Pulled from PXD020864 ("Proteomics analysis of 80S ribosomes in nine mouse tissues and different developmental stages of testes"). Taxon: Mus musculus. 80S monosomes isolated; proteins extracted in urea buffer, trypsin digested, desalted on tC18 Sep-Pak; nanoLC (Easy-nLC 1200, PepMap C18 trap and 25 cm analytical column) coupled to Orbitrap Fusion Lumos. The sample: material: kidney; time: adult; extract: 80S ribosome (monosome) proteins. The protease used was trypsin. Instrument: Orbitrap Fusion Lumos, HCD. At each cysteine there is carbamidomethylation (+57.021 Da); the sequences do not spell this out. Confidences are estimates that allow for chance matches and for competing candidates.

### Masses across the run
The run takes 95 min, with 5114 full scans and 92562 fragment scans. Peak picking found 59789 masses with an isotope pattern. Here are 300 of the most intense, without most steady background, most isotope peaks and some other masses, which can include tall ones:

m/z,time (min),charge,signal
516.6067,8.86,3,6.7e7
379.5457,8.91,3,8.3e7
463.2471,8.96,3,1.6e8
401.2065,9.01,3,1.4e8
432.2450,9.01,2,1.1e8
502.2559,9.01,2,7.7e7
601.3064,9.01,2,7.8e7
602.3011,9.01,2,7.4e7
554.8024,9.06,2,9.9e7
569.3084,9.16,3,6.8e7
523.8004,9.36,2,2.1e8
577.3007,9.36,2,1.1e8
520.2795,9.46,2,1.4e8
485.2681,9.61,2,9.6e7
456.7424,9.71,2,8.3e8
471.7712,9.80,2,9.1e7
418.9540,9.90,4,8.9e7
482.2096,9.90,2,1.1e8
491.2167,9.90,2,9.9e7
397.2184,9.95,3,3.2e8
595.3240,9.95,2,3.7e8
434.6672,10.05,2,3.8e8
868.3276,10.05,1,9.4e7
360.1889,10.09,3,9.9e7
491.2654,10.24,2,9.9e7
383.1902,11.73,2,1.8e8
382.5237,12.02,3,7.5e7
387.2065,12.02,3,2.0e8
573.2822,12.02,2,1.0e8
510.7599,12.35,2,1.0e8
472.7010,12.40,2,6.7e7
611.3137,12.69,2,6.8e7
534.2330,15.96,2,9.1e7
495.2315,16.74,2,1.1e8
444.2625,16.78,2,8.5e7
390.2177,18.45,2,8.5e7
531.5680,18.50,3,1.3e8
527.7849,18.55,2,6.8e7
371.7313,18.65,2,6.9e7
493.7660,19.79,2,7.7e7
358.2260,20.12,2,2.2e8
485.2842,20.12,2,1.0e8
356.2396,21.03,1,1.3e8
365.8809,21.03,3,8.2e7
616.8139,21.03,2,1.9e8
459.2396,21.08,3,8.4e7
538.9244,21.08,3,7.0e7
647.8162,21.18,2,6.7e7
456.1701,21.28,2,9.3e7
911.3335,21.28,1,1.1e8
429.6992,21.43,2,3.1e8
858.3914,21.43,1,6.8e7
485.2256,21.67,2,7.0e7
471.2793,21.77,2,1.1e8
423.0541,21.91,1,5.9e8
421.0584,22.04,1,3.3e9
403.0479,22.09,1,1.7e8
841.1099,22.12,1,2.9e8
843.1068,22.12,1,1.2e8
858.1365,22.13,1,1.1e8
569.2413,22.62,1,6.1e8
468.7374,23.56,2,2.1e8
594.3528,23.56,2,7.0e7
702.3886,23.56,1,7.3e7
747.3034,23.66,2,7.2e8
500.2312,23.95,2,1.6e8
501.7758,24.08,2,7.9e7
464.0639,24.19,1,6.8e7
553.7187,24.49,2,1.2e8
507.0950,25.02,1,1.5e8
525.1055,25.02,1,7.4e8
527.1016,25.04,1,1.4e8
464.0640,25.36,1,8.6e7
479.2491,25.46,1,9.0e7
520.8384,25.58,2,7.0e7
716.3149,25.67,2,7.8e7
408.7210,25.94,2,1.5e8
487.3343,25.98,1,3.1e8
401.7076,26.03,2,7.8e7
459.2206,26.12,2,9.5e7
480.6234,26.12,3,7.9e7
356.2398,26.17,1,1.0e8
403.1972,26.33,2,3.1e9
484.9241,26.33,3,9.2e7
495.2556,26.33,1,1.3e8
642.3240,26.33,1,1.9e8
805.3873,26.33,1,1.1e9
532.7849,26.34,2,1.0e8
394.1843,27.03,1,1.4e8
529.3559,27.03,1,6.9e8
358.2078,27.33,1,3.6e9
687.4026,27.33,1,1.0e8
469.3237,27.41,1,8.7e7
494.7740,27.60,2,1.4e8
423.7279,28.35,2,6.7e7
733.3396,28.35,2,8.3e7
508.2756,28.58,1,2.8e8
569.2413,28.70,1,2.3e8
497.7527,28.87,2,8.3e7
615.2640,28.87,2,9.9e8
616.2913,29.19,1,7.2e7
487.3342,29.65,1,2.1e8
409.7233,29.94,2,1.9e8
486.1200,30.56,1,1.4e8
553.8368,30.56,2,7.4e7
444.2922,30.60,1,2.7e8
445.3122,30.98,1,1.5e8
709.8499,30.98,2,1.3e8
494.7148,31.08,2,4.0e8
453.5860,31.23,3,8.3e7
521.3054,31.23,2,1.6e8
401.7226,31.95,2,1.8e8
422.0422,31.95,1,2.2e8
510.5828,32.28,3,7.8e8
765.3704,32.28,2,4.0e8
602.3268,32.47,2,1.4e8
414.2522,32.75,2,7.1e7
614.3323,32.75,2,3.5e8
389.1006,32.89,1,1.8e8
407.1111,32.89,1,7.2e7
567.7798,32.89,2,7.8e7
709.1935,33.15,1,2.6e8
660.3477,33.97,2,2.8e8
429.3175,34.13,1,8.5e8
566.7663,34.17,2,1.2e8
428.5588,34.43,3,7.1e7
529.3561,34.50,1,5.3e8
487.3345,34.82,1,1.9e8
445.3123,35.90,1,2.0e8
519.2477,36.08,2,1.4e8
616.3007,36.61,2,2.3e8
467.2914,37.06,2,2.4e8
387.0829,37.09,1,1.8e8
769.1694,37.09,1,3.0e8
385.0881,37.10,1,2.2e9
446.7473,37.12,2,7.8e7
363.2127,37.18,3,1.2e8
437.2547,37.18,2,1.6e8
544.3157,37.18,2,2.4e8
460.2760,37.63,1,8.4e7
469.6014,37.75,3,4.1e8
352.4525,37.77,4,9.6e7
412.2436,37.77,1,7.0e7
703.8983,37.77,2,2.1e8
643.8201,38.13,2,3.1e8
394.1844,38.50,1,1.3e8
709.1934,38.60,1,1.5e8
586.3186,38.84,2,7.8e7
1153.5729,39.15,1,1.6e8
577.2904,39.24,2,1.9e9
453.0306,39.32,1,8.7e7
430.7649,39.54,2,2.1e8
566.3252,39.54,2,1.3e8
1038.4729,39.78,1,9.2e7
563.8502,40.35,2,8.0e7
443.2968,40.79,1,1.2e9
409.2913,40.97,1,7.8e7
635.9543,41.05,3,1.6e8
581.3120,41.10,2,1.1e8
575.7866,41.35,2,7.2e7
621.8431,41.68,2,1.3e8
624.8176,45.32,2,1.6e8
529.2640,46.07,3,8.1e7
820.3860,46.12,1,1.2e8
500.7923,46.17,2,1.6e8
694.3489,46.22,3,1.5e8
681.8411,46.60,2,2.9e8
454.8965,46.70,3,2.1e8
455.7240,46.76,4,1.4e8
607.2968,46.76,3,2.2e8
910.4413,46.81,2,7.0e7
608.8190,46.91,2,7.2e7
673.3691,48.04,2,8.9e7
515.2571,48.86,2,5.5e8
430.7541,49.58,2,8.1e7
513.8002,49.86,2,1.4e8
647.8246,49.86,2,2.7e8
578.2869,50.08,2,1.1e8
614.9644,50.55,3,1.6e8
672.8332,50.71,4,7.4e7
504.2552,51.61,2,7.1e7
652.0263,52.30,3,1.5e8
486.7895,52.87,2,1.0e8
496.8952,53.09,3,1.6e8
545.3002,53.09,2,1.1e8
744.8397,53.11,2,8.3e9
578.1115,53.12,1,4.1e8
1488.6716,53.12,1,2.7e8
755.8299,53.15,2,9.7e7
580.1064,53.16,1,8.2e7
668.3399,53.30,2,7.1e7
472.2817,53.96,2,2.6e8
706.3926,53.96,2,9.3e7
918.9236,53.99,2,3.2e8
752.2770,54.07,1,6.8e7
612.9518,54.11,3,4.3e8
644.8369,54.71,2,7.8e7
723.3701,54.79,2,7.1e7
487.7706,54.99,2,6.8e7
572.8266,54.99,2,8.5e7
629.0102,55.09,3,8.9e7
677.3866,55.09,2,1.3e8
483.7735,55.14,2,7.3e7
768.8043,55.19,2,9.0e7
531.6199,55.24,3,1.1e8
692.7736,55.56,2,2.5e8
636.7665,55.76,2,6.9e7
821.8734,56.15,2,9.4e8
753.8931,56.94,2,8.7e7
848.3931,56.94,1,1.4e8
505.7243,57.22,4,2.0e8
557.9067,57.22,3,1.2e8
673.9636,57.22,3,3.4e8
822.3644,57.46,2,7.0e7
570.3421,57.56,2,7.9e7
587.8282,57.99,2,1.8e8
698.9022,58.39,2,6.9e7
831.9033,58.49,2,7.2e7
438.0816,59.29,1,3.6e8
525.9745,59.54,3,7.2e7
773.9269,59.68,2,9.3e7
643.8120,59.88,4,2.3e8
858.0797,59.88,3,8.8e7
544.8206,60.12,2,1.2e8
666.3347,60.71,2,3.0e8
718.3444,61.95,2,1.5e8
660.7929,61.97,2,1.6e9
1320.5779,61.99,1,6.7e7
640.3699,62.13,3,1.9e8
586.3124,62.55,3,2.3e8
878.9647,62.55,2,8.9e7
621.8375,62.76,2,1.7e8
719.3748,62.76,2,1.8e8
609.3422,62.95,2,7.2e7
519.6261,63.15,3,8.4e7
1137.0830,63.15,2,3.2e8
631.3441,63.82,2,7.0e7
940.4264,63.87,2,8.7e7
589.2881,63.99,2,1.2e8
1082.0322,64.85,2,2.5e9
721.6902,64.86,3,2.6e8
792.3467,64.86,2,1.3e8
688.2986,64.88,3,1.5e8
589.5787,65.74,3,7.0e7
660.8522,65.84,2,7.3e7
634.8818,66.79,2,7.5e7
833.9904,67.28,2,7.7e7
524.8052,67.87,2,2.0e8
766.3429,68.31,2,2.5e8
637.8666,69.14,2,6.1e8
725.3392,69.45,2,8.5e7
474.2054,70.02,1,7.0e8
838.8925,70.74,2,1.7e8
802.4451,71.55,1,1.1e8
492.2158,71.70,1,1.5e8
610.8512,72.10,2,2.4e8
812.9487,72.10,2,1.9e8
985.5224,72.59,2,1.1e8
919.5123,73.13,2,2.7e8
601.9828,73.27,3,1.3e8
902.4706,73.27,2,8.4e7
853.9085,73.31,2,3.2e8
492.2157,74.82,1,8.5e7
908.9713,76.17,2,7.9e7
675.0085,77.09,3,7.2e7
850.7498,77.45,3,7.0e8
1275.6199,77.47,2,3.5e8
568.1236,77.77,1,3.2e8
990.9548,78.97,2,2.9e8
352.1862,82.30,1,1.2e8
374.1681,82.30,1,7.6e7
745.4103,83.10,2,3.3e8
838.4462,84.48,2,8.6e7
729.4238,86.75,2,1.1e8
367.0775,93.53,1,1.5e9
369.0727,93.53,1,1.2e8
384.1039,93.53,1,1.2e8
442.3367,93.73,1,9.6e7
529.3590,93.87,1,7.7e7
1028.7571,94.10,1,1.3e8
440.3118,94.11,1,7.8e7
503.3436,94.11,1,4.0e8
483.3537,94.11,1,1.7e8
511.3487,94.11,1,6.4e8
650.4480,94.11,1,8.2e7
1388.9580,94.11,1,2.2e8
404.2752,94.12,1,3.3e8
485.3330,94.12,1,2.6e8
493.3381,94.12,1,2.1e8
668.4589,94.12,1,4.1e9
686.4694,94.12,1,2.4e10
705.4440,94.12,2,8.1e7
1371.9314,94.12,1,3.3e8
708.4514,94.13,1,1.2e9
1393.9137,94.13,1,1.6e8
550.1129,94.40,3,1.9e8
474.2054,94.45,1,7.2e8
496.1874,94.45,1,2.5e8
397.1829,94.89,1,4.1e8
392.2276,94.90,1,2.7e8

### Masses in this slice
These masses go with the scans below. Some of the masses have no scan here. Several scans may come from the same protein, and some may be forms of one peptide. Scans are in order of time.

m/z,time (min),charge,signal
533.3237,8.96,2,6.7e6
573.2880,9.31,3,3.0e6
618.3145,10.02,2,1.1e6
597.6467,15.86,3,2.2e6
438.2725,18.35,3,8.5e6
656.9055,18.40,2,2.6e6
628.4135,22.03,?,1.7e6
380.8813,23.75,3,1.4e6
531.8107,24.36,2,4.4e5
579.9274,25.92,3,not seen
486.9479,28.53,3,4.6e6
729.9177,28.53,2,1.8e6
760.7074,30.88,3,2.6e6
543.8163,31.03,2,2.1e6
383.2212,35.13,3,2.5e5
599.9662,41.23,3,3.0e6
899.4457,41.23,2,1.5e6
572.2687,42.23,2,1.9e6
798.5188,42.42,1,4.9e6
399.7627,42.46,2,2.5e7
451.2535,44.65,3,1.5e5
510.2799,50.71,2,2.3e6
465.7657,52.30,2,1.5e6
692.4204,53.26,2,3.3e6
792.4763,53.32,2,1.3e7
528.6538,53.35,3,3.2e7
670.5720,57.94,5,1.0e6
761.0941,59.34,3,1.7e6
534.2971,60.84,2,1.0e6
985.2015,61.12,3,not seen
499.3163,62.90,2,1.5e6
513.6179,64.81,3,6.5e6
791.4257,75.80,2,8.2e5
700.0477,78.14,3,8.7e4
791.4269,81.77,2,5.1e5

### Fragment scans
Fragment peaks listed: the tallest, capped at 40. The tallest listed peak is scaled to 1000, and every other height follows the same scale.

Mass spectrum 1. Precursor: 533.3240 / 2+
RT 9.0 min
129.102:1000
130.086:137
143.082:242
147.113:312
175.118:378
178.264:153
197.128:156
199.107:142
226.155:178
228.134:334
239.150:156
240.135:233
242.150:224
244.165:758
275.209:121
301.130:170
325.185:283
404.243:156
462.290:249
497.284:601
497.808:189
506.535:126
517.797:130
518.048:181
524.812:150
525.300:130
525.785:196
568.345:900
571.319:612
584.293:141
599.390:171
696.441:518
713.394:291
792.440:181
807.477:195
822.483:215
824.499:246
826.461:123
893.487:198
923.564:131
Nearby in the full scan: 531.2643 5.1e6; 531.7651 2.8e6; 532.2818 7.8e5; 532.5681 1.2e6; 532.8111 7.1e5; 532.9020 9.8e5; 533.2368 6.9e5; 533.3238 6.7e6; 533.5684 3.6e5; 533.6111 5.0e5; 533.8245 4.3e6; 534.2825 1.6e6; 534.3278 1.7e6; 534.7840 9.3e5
Sequence: AAVQKPVQPK
Confidence in the match: confident
Peak annotations: y1-H2O at 129.102; y1-NH3 at 130.086; b2 at 143.082; y1 at 147.113; internal PV at 197.128; y2-H2O at 226.155; internal VQ at 228.134; b3 at 242.150; y2 at 244.165; internal PVQ at 325.185; y7-NH3++ at 404.243; y8++ at 462.290; y9++ at 497.808; p-NH3++ at 524.812; y5 at 568.345; y6 at 696.441; y7-NH3 at 807.477; b8 at 822.483; y7 at 824.499; y8 at 923.564

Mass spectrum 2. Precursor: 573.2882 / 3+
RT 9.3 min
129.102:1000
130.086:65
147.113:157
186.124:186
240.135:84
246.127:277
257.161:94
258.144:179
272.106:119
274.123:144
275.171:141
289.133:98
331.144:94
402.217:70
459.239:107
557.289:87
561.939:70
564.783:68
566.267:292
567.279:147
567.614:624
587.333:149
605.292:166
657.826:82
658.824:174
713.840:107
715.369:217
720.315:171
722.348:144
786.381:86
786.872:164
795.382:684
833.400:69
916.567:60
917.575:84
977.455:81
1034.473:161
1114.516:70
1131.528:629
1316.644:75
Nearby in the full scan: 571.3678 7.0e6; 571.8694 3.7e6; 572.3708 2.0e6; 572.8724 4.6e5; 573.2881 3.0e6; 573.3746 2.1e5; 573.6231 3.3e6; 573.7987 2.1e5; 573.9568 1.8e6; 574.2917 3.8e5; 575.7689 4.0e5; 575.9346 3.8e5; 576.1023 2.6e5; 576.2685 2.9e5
Sequence: KCIGKPGGSLDNSEQK
Confidence in the match: confident
Peak annotations: y1-H2O at 129.102; y1-NH3 at 130.086; y1 at 147.113; internal GK at 186.124; y4++ at 246.127; y2-H2O at 257.161; y2-NH3 at 258.144; b2-NH3 at 272.106; internal CI at 274.123; y2 at 275.171; b2 at 289.133; internal CIG at 331.144; b3 at 402.217; b4 at 459.239; b11++ at 557.289; y11++ at 566.267; p-NH3+++ at 567.614; b5 at 587.333; y5 at 605.292; b13++ at 657.826; y13++ at 658.824; b14-NH3++ at 713.840; y14++ at 715.369; y6 at 720.315; b14++ at 722.348; b15++ at 786.381; y15-NH3++ at 786.872; y15++ at 795.382; y7 at 833.400; y9 at 977.455; y10 at 1034.473; y11 at 1131.528; y13 at 1316.644

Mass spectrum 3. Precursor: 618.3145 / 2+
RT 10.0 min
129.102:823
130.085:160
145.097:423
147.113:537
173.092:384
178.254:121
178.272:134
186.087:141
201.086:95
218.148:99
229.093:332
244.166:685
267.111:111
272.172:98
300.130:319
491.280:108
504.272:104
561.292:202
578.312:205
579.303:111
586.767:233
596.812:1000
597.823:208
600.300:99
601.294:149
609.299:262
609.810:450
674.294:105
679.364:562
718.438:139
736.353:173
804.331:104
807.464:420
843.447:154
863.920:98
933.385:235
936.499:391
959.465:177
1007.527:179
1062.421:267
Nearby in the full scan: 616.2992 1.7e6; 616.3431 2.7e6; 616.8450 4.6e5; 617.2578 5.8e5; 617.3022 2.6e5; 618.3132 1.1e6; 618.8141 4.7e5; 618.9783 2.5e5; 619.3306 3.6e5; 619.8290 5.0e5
Sequence: (+43.01)-ANAEKTSGSSIK
Confidence in the match: probable
Peak annotations: y1-H2O at 129.102; y1-NH3 at 130.085; y1 at 147.113; b2 at 229.093; b3 at 300.130; y5 at 491.280; y10++ at 504.272; y11++ at 561.292; y6 at 578.312; y7 at 679.364; y8 at 807.464; y9 at 936.499; y10 at 1007.527

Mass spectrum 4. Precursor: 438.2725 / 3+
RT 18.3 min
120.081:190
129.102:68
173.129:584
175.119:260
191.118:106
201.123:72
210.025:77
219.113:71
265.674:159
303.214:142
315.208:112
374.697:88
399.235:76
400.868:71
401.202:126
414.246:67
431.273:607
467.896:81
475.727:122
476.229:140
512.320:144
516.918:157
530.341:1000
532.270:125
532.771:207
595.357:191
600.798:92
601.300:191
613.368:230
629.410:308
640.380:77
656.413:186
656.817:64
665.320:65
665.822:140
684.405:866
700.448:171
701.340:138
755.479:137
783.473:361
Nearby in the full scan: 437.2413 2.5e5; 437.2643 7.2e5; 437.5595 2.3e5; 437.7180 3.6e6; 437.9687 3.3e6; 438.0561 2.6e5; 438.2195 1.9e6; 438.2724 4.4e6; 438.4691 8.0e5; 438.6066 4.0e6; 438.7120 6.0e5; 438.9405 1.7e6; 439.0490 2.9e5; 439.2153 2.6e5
Sequence: IRELTAVVQKR
Confidence in the match: confident
Peak annotations: y1 at 175.119; b3-H2O++ at 191.118; y4++ at 265.674; y2 at 303.214; y5++ at 315.208; b3 at 399.235; y3-NH3 at 414.246; y3 at 431.273; b4 at 512.320; y4 at 530.341; b5-H2O at 595.357; b5 at 613.368; y5 at 629.410; a6 at 656.413; b6 at 684.405; y6 at 700.448; a7 at 755.479; b7 at 783.473

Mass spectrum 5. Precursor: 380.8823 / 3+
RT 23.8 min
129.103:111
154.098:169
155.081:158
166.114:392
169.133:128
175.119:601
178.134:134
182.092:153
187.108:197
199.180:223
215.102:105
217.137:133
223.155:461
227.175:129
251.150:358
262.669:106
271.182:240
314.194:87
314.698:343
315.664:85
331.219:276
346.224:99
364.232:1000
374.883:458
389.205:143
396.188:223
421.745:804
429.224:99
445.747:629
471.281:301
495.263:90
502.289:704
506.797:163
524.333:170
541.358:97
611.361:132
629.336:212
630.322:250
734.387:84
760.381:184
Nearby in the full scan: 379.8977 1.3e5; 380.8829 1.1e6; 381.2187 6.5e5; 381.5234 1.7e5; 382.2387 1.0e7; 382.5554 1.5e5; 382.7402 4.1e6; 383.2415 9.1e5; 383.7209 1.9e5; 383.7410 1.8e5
Sequence: HLLMSIDRR
Confidence in the match: confident
Peak annotations: y2++ at 166.114; y1 at 175.119; internal LL-CO at 199.180; a2 at 223.155; internal LL at 227.175; b2 at 251.150; y2-NH3 at 314.194; y2 at 331.219; b3-H2O at 346.224; b3 at 364.232; y6++ at 389.205; y3-NH3 at 429.224; y7++ at 445.747; y8++ at 502.289; y5-NH3 at 629.336; y6-NH3 at 760.381

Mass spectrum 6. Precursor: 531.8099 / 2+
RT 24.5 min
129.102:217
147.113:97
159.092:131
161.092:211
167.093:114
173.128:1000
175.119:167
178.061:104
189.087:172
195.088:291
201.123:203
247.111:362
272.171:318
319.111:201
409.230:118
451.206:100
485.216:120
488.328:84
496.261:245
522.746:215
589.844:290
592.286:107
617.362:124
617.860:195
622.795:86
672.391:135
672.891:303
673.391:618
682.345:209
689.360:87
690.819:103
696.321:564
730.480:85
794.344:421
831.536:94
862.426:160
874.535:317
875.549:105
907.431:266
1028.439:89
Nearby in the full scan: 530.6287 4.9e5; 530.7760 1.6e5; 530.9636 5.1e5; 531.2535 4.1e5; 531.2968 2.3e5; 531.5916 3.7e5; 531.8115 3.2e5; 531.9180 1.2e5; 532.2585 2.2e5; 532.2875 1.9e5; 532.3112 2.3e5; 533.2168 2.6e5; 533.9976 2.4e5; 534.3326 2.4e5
Sequence: TSGSSIK(+43.01)IVK
Confidence in the match: possible
Peak annotations: y1-H2O at 129.102; y1 at 147.113; a2 at 161.092; b2 at 189.087; y6 at 730.480; y8 at 874.535

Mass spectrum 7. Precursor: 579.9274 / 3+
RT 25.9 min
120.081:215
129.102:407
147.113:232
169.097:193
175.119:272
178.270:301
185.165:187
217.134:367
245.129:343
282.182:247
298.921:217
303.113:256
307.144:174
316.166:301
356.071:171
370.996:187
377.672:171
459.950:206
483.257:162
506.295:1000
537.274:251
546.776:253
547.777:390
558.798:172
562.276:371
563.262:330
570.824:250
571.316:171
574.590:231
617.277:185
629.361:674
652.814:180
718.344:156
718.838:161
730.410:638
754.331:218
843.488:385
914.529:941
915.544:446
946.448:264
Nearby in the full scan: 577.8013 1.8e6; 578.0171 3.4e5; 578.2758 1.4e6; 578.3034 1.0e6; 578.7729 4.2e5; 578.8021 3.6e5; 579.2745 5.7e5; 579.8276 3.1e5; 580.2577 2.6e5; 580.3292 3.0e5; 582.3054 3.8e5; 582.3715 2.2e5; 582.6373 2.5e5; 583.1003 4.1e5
Sequence: NGMMHGDKIHFYCK
Confidence in the match: probable
Peak annotations: Imm-F at 120.081; y1-H2O at 129.102; y1 at 147.113; b3 at 303.113; y2 at 307.144; y5++ at 377.672; y4 at 617.277; y10++ at 652.814; y5 at 754.331

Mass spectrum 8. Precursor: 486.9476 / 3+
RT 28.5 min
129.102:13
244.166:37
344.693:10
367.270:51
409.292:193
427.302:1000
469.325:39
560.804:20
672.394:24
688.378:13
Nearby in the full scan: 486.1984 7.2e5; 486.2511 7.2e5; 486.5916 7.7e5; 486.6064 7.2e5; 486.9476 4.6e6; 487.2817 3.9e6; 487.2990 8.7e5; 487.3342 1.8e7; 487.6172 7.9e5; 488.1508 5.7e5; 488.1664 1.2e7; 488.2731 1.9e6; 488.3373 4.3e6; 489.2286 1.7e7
Sequence: KPLPDHVSIVEPK
Confidence in the match: probable
Peak annotations: y1-H2O at 129.102; y2 at 244.166; b6++ at 344.693; y10++ at 560.804; y6 at 672.394; b6 at 688.378

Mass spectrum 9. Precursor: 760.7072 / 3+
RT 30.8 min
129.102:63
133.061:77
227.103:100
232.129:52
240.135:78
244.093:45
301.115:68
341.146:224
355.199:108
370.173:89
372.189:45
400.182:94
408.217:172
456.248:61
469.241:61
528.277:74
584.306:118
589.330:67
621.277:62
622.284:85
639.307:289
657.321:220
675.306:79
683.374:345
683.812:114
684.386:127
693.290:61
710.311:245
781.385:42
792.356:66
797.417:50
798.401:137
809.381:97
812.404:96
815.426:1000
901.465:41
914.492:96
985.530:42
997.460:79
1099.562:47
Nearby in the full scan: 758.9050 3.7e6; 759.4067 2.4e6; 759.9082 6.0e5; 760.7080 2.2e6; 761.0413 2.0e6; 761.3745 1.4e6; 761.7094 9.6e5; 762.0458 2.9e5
Sequence: EKNEGVPENPSNAVPEKTQVN
Confidence in the match: confident
Peak annotations: y1 at 133.061; internal PE at 227.103; y2 at 232.129; b2-H2O at 240.135; internal NE at 244.093; internal NEG at 301.115; internal PEN at 341.146; internal PEK at 355.199; internal PSNA at 370.173; b3 at 372.189; internal NEGV at 400.182; y7++ at 408.217; internal PEKT at 456.248; internal PSNAV at 469.241; internal PEKTQ at 584.306; y5 at 589.330; b6-H2O at 639.307; b6 at 657.321; b13-NH3++ at 675.306; internal PEKTQV at 683.374; b13++ at 683.812; y7-H2O at 797.417; y7-NH3 at 798.401; y15++ at 812.404; y7 at 815.426; y8 at 914.492; y9 at 985.530; b9 at 997.460

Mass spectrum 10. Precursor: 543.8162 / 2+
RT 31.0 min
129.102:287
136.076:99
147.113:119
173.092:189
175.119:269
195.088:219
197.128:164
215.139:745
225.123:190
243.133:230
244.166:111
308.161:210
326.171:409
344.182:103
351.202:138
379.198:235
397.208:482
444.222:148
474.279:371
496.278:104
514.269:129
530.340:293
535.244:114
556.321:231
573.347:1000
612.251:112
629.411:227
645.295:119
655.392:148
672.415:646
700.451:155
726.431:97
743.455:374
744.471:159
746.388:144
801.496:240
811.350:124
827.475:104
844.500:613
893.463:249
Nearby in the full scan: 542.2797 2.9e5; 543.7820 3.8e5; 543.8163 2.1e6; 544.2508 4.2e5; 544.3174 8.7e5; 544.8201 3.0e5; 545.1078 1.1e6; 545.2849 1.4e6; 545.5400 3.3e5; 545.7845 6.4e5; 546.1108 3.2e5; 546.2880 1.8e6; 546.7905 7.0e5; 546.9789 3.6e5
Sequence: ELTAVVQK(+43.01)R
Confidence in the match: probable
Peak annotations: internal TA at 173.092; y1 at 175.119; a2 at 215.139; b2-H2O at 225.123; b2 at 243.133; b3-H2O at 326.171; b3 at 344.182; b4-H2O at 397.208; y3 at 474.279; b5-H2O at 496.278; y4-NH3 at 556.321; y4 at 573.347; y5-NH3 at 655.392; y5 at 672.415; y6-NH3 at 726.431; y6 at 743.455; y7-NH3 at 827.475; y7 at 844.500

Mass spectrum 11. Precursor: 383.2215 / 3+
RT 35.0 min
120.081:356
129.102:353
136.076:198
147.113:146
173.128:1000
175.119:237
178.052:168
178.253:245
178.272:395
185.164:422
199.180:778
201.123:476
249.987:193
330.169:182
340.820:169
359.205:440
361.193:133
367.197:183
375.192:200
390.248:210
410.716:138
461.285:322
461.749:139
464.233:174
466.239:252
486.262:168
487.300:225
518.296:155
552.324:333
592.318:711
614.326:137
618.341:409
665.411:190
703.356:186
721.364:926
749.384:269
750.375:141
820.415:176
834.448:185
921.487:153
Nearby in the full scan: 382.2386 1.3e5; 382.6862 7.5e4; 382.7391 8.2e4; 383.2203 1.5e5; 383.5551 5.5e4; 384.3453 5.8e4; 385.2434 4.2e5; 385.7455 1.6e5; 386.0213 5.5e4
Sequence: ILSLEMASRK
Confidence in the match: confident
Peak annotations: y1-H2O at 129.102; y1 at 147.113; a2 at 199.180; internal SLE at 330.169; y6++ at 361.193; y3 at 390.248; y4 at 461.285; y5 at 592.318; y6-H2O at 703.356; y6 at 721.364; y7 at 834.448; y8 at 921.487
Likely interfering peptide: LIVAMMKPSR (3+), giving y1 at 175.119; y3 at 359.205; y4 at 487.300; y5 at 618.341; y6 at 749.384; y7 at 820.415

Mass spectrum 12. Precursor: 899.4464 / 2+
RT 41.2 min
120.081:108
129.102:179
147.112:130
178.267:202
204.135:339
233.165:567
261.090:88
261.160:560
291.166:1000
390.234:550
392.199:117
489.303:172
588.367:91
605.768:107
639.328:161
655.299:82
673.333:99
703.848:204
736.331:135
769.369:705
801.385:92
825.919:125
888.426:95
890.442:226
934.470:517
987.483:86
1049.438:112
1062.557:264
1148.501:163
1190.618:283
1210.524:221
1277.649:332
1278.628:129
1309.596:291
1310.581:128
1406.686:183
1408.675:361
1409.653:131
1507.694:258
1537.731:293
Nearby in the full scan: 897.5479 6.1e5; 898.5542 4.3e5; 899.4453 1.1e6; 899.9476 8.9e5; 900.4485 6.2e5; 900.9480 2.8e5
Sequence: FIMESGAKGCEVVVSGK
Confidence in the match: confident
Peak annotations: Imm-F at 120.081; y1-H2O at 129.102; y1 at 147.112; y2 at 204.135; a2 at 233.165; internal ME at 261.090; b2 at 261.160; y3 at 291.166; y4 at 390.234; b3 at 392.199; y5 at 489.303; y6 at 588.367; b11++ at 605.768; y13++ at 639.328; b12++ at 655.299; y14++ at 703.848; b7 at 736.331; y15++ at 769.369; y16++ at 825.919; p-H2O++ at 890.442; y9 at 934.470; y10 at 1062.557; y12 at 1190.618; b11 at 1210.524; y13 at 1277.649; b12 at 1309.596; y14 at 1406.686; b13 at 1408.675; y15 at 1537.731

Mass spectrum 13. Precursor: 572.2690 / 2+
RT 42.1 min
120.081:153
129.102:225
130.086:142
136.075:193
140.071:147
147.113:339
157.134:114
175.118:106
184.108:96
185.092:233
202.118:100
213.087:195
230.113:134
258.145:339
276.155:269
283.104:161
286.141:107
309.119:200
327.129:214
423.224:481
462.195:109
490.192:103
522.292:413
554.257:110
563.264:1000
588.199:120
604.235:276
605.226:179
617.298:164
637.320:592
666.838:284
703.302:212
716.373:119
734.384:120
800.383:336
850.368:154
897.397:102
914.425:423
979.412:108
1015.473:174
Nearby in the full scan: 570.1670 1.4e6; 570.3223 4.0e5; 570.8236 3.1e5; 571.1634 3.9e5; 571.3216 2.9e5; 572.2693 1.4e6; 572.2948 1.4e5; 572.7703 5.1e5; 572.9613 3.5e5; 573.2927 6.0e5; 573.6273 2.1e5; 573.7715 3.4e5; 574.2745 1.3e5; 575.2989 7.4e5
Sequence: QTNYDVFEK
Confidence in the match: confident
Peak annotations: Imm-F at 120.081; y1-H2O at 129.102; y1-NH3 at 130.086; Imm-Y at 136.075; y1 at 147.113; a2 at 202.118; b2-NH3 at 213.087; b2 at 230.113; y2-H2O at 258.145; y2 at 276.155; b3-NH3 at 327.129; y3 at 423.224; b4-NH3 at 490.192; y4 at 522.292; p-H2O++ at 563.264; b5-H2O at 604.235; b5-NH3 at 605.226; y5 at 637.320; b6-H2O at 703.302; y6 at 800.383; b7-H2O at 850.368; y7-NH3 at 897.397; y7 at 914.425; b8-H2O at 979.412; y8 at 1015.473

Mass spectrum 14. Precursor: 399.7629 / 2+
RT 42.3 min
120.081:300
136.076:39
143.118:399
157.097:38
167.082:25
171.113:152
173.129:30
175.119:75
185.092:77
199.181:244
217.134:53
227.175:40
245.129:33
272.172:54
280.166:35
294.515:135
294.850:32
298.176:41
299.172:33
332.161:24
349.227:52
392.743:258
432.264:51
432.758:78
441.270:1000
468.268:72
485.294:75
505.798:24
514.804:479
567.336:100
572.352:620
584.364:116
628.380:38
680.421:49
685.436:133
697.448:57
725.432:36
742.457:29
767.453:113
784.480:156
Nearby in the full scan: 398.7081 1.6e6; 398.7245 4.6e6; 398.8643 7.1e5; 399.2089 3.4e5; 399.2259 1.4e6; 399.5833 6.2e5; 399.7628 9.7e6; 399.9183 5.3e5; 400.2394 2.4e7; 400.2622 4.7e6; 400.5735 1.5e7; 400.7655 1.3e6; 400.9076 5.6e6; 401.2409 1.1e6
Sequence: LLGGLAVR
Confidence in the match: probable
Peak annotations: y1 at 175.119; a2 at 199.181; b2 at 227.175; internal GGLA at 299.172; y6 at 572.352; y7 at 685.436

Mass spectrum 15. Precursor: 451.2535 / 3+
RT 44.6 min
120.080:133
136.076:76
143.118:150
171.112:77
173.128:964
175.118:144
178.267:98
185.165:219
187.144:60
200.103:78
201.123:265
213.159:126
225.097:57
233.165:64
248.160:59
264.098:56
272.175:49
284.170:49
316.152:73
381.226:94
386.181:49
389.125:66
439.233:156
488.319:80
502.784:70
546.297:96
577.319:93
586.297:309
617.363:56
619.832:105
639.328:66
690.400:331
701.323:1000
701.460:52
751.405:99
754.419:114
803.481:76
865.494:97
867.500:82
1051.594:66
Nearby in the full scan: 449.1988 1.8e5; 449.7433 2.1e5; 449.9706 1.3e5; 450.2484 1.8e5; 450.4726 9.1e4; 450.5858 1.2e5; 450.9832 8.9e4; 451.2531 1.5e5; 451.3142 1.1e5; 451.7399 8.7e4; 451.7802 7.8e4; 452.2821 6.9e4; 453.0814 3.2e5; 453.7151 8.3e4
Sequence: LFSHLHELSLR
Confidence in the match: confident
Peak annotations: Imm-F at 120.080; y1 at 175.118; a2 at 233.165; y4 at 488.319; y8++ at 502.784; y9++ at 546.297; y5 at 617.363; y10++ at 619.832; y6 at 754.419; y7 at 867.500

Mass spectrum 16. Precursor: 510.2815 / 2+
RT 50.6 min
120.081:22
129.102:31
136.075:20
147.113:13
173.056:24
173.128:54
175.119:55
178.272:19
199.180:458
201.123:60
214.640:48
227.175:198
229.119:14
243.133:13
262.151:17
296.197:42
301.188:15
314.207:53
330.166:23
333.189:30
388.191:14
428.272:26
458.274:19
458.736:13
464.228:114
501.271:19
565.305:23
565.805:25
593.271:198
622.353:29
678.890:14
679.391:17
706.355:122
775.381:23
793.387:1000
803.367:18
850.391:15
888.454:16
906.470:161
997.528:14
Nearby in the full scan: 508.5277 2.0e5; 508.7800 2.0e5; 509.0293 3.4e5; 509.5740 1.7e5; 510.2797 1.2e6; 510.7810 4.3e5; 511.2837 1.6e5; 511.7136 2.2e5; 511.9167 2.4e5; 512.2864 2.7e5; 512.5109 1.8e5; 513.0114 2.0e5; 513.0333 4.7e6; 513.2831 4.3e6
Relative to scan 11, the neutral mass is about 128.09 Da lighter. Shifted by that mass: that scan's y3 to 262.151 (y2 here), y4 to 333.189 (y3 here), y5 to 464.228 (y4 here), y6 to 593.271 (y5 here), y7 to 706.355 (y6 here).
Sequence: ILSLEMASR
Confidence in the match: confident
Peak annotations: internal LS-CO at 173.128; y1 at 175.119; a2 at 199.180; internal LS at 201.123; b2 at 227.175; internal LE at 243.133; y2 at 262.151; b3-H2O at 296.197; b3 at 314.207; internal SLE at 330.166; y3 at 333.189; y7-H2O++ at 388.191; y4 at 464.228; p-H2O++ at 501.271; y5 at 593.271; y6 at 706.355; y7-H2O at 775.381; y7 at 793.387; y8-H2O at 888.454; y8 at 906.470

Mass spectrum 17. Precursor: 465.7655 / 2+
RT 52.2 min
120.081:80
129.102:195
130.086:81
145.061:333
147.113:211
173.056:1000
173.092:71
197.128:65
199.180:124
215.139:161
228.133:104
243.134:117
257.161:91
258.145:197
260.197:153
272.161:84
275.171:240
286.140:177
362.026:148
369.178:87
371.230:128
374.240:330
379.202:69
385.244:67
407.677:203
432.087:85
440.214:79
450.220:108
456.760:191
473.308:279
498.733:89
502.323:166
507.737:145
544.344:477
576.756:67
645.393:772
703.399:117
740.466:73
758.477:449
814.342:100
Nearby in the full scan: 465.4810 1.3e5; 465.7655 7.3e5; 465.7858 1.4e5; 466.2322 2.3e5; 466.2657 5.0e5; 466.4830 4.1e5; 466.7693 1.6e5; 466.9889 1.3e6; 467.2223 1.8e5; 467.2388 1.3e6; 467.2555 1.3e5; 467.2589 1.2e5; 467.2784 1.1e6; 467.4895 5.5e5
Sequence: (+43.01)-ELTAVVQK
Confidence in the match: probable
Peak annotations: y1-H2O at 129.102; y1-NH3 at 130.086; a1 at 145.061; y1 at 147.113; b1 at 173.056; internal TA at 173.092; internal LT-H2O at 197.128; internal LT at 215.139; internal VQ at 228.133; y2-H2O at 257.161; a2 at 258.145; internal TAV at 272.161; y2 at 275.171; b2 at 286.140; b3-H2O at 369.178; y7-NH3++ at 371.230; y3 at 374.240; internal LTAV at 385.244; b4-H2O at 440.214; p-H2O++ at 456.760; y4 at 473.308; y5 at 544.344; y6 at 645.393; y7-H2O at 740.466; y7 at 758.477

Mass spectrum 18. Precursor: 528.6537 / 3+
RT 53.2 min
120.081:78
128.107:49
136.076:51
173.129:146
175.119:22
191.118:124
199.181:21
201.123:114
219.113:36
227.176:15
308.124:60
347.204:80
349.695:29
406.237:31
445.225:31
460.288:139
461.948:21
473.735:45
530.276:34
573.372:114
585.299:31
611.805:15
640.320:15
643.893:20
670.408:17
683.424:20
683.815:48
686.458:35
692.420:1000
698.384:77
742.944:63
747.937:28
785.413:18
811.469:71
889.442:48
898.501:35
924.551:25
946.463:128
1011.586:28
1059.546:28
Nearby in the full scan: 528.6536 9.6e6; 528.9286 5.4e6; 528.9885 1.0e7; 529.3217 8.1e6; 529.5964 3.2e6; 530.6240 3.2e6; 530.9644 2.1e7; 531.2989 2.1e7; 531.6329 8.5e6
Sequence: VTPTRTEIIILATR
Confidence in the match: confident
Peak annotations: a2 at 173.129; y1 at 175.119; internal II-CO at 199.181; b2 at 201.123; internal II at 227.176; y3 at 347.204; y4 at 460.288; y12+++ at 461.948; y5 at 573.372; internal PTRTE at 585.299; y11++ at 643.893; y6 at 686.458; y12++ at 692.420; internal PTRTEI at 698.384; y13++ at 742.944; b7 at 785.413; b8 at 898.501; b9 at 1011.586

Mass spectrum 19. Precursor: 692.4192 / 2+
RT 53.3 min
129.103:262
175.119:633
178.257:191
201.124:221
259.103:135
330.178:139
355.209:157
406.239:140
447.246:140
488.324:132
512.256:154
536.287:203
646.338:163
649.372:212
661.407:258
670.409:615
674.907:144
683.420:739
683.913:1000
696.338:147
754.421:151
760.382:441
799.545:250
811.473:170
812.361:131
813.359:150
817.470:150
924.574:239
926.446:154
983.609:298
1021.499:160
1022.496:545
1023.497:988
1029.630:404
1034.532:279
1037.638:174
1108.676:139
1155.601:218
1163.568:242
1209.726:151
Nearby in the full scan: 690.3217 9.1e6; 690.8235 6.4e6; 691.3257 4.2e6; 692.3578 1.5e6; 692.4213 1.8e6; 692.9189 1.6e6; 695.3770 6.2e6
Sequence: PTRTEIIILATR
Confidence in the match: confident
Peak annotations: y1 at 175.119; y3-NH3 at 330.178; b3 at 355.209; b7++ at 406.239; p-H2O++ at 683.420; p-NH3++ at 683.913; y7 at 799.545; b7 at 811.473; y9 at 1029.630; b9 at 1037.638; b10 at 1108.676; b11 at 1209.726

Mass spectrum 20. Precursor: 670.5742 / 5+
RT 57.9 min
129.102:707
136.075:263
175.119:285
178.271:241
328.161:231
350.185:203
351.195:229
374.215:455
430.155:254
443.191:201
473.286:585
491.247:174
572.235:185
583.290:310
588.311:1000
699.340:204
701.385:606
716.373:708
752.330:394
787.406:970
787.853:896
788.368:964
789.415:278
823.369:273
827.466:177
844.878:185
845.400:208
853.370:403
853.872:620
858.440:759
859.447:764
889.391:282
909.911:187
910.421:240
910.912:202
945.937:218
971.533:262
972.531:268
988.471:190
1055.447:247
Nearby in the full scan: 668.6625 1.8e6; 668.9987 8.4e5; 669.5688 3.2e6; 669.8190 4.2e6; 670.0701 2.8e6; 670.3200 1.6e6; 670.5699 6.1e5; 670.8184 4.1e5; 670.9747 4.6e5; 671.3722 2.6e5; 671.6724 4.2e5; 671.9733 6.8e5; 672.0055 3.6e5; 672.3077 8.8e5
Sequence: (+43.01)-IGPKKPLPDHVSIVEPKDEILPTTPISEQK
Confidence in the match: unlikely
Could also be: IGPK(+43.01)KPLPDHVSIVEPKDEILPTTPISEQK (unlikely)
The site of the modification is ambiguous.
Peak annotations (top candidate): a1 at 129.102; y6++ at 351.195; y4 at 491.247; y6 at 701.385; b15++ at 827.466

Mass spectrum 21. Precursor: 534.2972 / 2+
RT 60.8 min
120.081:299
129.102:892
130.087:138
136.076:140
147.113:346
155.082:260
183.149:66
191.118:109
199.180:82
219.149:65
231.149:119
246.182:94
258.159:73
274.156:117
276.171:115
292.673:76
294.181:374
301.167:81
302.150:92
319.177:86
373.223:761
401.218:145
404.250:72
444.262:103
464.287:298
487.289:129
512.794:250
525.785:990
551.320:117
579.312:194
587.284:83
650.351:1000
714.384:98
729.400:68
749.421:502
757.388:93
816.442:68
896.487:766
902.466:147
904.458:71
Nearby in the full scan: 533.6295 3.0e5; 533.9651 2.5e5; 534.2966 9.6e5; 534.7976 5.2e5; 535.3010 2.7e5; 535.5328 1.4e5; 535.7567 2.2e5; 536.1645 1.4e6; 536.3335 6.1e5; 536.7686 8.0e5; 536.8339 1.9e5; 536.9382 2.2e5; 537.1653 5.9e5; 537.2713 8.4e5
Sequence: (+43.01)-KFVADGIFK
Confidence in the match: probable
Peak annotations: Imm-F at 120.081; y1-H2O at 129.102; y1-NH3 at 130.087; y1 at 147.113; y2-H2O at 276.171; y2 at 294.181; b2-H2O at 301.167; b2-NH3 at 302.150; b2 at 319.177; b3-NH3 at 401.218; y4 at 464.287; p-NH3++ at 525.785; y5 at 579.312; b5-NH3 at 587.284; y6 at 650.351; y7 at 749.421; b7-NH3 at 757.388; y8 at 896.487; b8-NH3 at 904.458

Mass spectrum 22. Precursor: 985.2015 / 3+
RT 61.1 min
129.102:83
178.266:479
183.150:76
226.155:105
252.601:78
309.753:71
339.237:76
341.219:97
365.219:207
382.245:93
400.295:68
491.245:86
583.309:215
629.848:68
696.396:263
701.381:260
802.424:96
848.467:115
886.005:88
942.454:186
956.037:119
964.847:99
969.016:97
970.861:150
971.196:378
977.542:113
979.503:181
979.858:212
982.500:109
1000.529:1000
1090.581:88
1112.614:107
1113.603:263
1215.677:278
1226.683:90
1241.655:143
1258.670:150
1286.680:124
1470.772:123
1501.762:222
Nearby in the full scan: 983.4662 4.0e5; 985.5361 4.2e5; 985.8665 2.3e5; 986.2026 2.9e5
Sequence: no confident match

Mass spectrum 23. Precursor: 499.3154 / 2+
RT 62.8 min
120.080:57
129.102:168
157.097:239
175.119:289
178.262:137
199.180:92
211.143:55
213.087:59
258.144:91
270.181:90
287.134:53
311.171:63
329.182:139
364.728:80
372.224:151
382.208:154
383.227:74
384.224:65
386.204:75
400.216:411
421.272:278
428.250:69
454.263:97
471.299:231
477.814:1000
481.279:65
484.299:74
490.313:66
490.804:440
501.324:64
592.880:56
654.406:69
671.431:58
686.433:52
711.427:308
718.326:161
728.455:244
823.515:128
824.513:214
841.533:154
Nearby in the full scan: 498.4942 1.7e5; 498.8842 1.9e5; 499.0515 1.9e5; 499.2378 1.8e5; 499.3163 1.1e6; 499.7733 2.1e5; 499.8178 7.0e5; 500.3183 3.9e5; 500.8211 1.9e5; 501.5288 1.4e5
Sequence: (+43.01)-LLGGLAVRR
Confidence in the match: probable
Peak annotations: a1 at 129.102; b1 at 157.097; y1 at 175.119; b2 at 270.181; y7++ at 364.728; b4 at 384.224; y8++ at 421.272; y4-NH3 at 484.299; p-H2O++ at 490.313; p-NH3++ at 490.804; y4 at 501.324; y6-NH3 at 654.406; y6 at 671.431; y7-NH3 at 711.427; y7 at 728.455; b8 at 823.515; y8-NH3 at 824.513; y8 at 841.533

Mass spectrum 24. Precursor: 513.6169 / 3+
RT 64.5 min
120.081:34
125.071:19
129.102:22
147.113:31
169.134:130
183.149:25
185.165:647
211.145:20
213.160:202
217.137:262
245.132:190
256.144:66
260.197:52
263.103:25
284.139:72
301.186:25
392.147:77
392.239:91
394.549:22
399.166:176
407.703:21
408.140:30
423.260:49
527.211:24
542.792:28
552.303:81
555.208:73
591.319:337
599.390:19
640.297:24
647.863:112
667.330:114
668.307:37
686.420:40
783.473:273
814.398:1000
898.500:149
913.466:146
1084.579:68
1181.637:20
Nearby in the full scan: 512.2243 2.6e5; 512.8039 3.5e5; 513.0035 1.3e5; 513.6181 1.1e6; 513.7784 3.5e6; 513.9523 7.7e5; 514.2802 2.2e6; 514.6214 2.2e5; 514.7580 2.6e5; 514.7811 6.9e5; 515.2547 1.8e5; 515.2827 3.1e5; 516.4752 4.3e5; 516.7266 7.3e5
Sequence: IMLPWDPSGKIGPK
Confidence in the match: confident
Peak annotations: y1-H2O at 129.102; y1 at 147.113; a2 at 217.137; b2 at 245.132; y3 at 301.186; y8++ at 392.239; y11+++ at 394.549; internal PWD at 399.166; y10++ at 542.792; y11++ at 591.319; y6 at 599.390; y12++ at 647.863; y7 at 686.420; y8 at 783.473; y9 at 898.500; y10 at 1084.579; y11 at 1181.637

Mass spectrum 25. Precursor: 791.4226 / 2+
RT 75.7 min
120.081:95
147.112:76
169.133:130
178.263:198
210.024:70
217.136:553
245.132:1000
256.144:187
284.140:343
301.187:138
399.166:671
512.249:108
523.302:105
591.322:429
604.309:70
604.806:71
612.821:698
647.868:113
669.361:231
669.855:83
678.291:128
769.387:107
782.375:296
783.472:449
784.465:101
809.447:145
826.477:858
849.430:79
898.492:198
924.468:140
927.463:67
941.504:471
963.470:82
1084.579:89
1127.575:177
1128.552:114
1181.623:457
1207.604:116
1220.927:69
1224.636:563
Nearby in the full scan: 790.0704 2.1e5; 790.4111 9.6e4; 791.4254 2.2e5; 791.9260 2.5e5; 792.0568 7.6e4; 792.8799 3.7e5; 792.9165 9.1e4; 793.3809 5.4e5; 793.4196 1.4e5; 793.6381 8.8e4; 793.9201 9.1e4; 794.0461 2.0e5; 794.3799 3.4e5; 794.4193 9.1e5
Relative to scan 24, the neutral mass is about 43.00 Da heavier. Shared peaks include scan 24's b2, y1 and y3. Shifted by that mass, divided by the ion's charge: that scan's y8 to 826.477, y9 to 941.504, y10 to 1127.575, y11 to 1224.636, y11++ to 612.821.
Sequence: IMLPWDPSGK(+43.01)IGPK
Confidence in the match: probable
Peak annotations: y1 at 147.112; a2 at 217.136; b2 at 245.132; internal PW-CO at 256.144; internal PW at 284.140; y3 at 301.187; internal PWD at 399.166; internal LPWD at 512.249; y11-NH3++ at 604.309; y11-NH3++ 13C at 604.806; y11++ at 612.821; y12++ at 669.361; y8-NH3 at 809.447; y8 at 826.477; y9 at 941.504; y10 at 1127.575; y11-NH3 at 1207.604; y11 at 1224.636

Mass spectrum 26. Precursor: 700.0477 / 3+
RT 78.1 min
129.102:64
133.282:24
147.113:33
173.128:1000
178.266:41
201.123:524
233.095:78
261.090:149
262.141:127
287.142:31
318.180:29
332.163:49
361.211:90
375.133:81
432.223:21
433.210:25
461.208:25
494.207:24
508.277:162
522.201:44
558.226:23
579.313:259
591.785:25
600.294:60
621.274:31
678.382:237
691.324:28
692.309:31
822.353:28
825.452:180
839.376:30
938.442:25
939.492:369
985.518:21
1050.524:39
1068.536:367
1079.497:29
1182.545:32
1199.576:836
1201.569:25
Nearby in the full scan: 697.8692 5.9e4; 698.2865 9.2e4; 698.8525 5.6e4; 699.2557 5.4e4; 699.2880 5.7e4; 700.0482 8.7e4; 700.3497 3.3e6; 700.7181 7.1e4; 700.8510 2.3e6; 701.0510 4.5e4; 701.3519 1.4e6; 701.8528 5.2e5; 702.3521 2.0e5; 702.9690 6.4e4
Sequence: not identified
Seems to contain ions of: TVMENFVAFVDK (2+), giving y1 at 147.113; b2 at 201.123; y2 at 262.141; b3 at 332.163; y3 at 361.211; b4 at 461.208; y4 at 508.277; y5 at 579.313; y6 at 678.382; y7 at 825.452; y8 at 939.492; y9 at 1068.536; y10 at 1199.576

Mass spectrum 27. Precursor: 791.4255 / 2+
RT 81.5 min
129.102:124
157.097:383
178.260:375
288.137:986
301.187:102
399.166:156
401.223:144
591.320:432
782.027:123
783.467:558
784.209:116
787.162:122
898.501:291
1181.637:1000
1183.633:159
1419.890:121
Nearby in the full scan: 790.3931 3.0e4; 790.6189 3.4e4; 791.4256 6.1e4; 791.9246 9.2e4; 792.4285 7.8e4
Sequence: (+43.01)-IMLPWDPSGKIGPK
Confidence in the match: unlikely
Peak annotations: a1 at 129.102; b1 at 157.097; b2 at 288.137; y3 at 301.187; internal PWD at 399.166; b3 at 401.223; y11++ at 591.320; y8 at 783.467; y9 at 898.501; y11 at 1181.637

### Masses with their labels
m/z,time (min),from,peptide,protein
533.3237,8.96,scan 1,AAVQKPVQPK,Mrps15
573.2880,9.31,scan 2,KCIGKPGGSLDNSEQK,Timm13
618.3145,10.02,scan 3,(+43.01)-ANAEKTSGSSIK,Atp5f1e
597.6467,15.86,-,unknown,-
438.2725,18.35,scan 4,IRELTAVVQKR,Rps3
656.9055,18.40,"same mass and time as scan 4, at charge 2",IRELTAVVQKR,Rps3
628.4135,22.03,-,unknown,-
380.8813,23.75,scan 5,HLLMSIDRR,Mrps15
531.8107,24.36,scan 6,TSGSSIK(+43.01)IVK (only a guess),"Atp5f1e, if the peptide is right"
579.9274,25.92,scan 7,NGMMHGDKIHFYCK,Apoh
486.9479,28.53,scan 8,KPLPDHVSIVEPK,Rps3
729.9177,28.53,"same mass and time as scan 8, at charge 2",KPLPDHVSIVEPK,Rps3
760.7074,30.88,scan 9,EKNEGVPENPSNAVPEKTQVN,Mrps15
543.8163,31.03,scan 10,ELTAVVQK(+43.01)R,Rps3
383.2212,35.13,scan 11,ILSLEMASRK,Mrps15
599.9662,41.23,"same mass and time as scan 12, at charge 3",FIMESGAKGCEVVVSGK,Rps3
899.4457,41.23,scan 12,FIMESGAKGCEVVVSGK,Rps3
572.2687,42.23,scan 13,QTNYDVFEK,Mrps15
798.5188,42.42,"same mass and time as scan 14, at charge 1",LLGGLAVR,Rps3
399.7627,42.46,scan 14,LLGGLAVR,Rps3
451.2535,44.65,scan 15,LFSHLHELSLR,Abcb6
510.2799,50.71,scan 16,ILSLEMASR,Mrps15
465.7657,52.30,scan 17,(+43.01)-ELTAVVQK,Rps3
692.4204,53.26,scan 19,PTRTEIIILATR,Rps3
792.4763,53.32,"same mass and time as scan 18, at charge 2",VTPTRTEIIILATR,Rps3
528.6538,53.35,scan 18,VTPTRTEIIILATR,Rps3
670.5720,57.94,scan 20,(+43.01)-IGPKKPLPDHVSIVEPKDEILPTTPISEQK (only a guess),"Rps3, if the peptide is right"
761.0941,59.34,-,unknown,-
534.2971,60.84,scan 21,(+43.01)-KFVADGIFK,Rps3
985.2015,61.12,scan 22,unknown,-
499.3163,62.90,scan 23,(+43.01)-LLGGLAVRR,Rps3
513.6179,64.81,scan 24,IMLPWDPSGKIGPK,Rps3
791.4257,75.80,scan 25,IMLPWDPSGK(+43.01)IGPK,Rps3
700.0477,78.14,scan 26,unknown,-
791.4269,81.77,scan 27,(+43.01)-IMLPWDPSGKIGPK (only a guess),"Rps3, if the peptide is right"

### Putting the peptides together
- Scans 1, 5, 9, 11, 13 and 16: 6 peptides of Small ribosomal subunit protein uS15m (Mrps15, Q9DC71). These scans cover residues 53-62, 93-102, 156-164, 173-181 and 238-258 of its 258 residues.
- Scans 4, 8, 10, 12, 14, 17, 18, 19, 21, 23, 24 and 25: 11 peptides of Small ribosomal subunit protein uS3 (Rps3, P62908). These scans cover residues 10-18, 41-54, 66-76, 109-117, 125-141 and 188-214 of its 243 residues. Scans 20 and 27 may belong here too.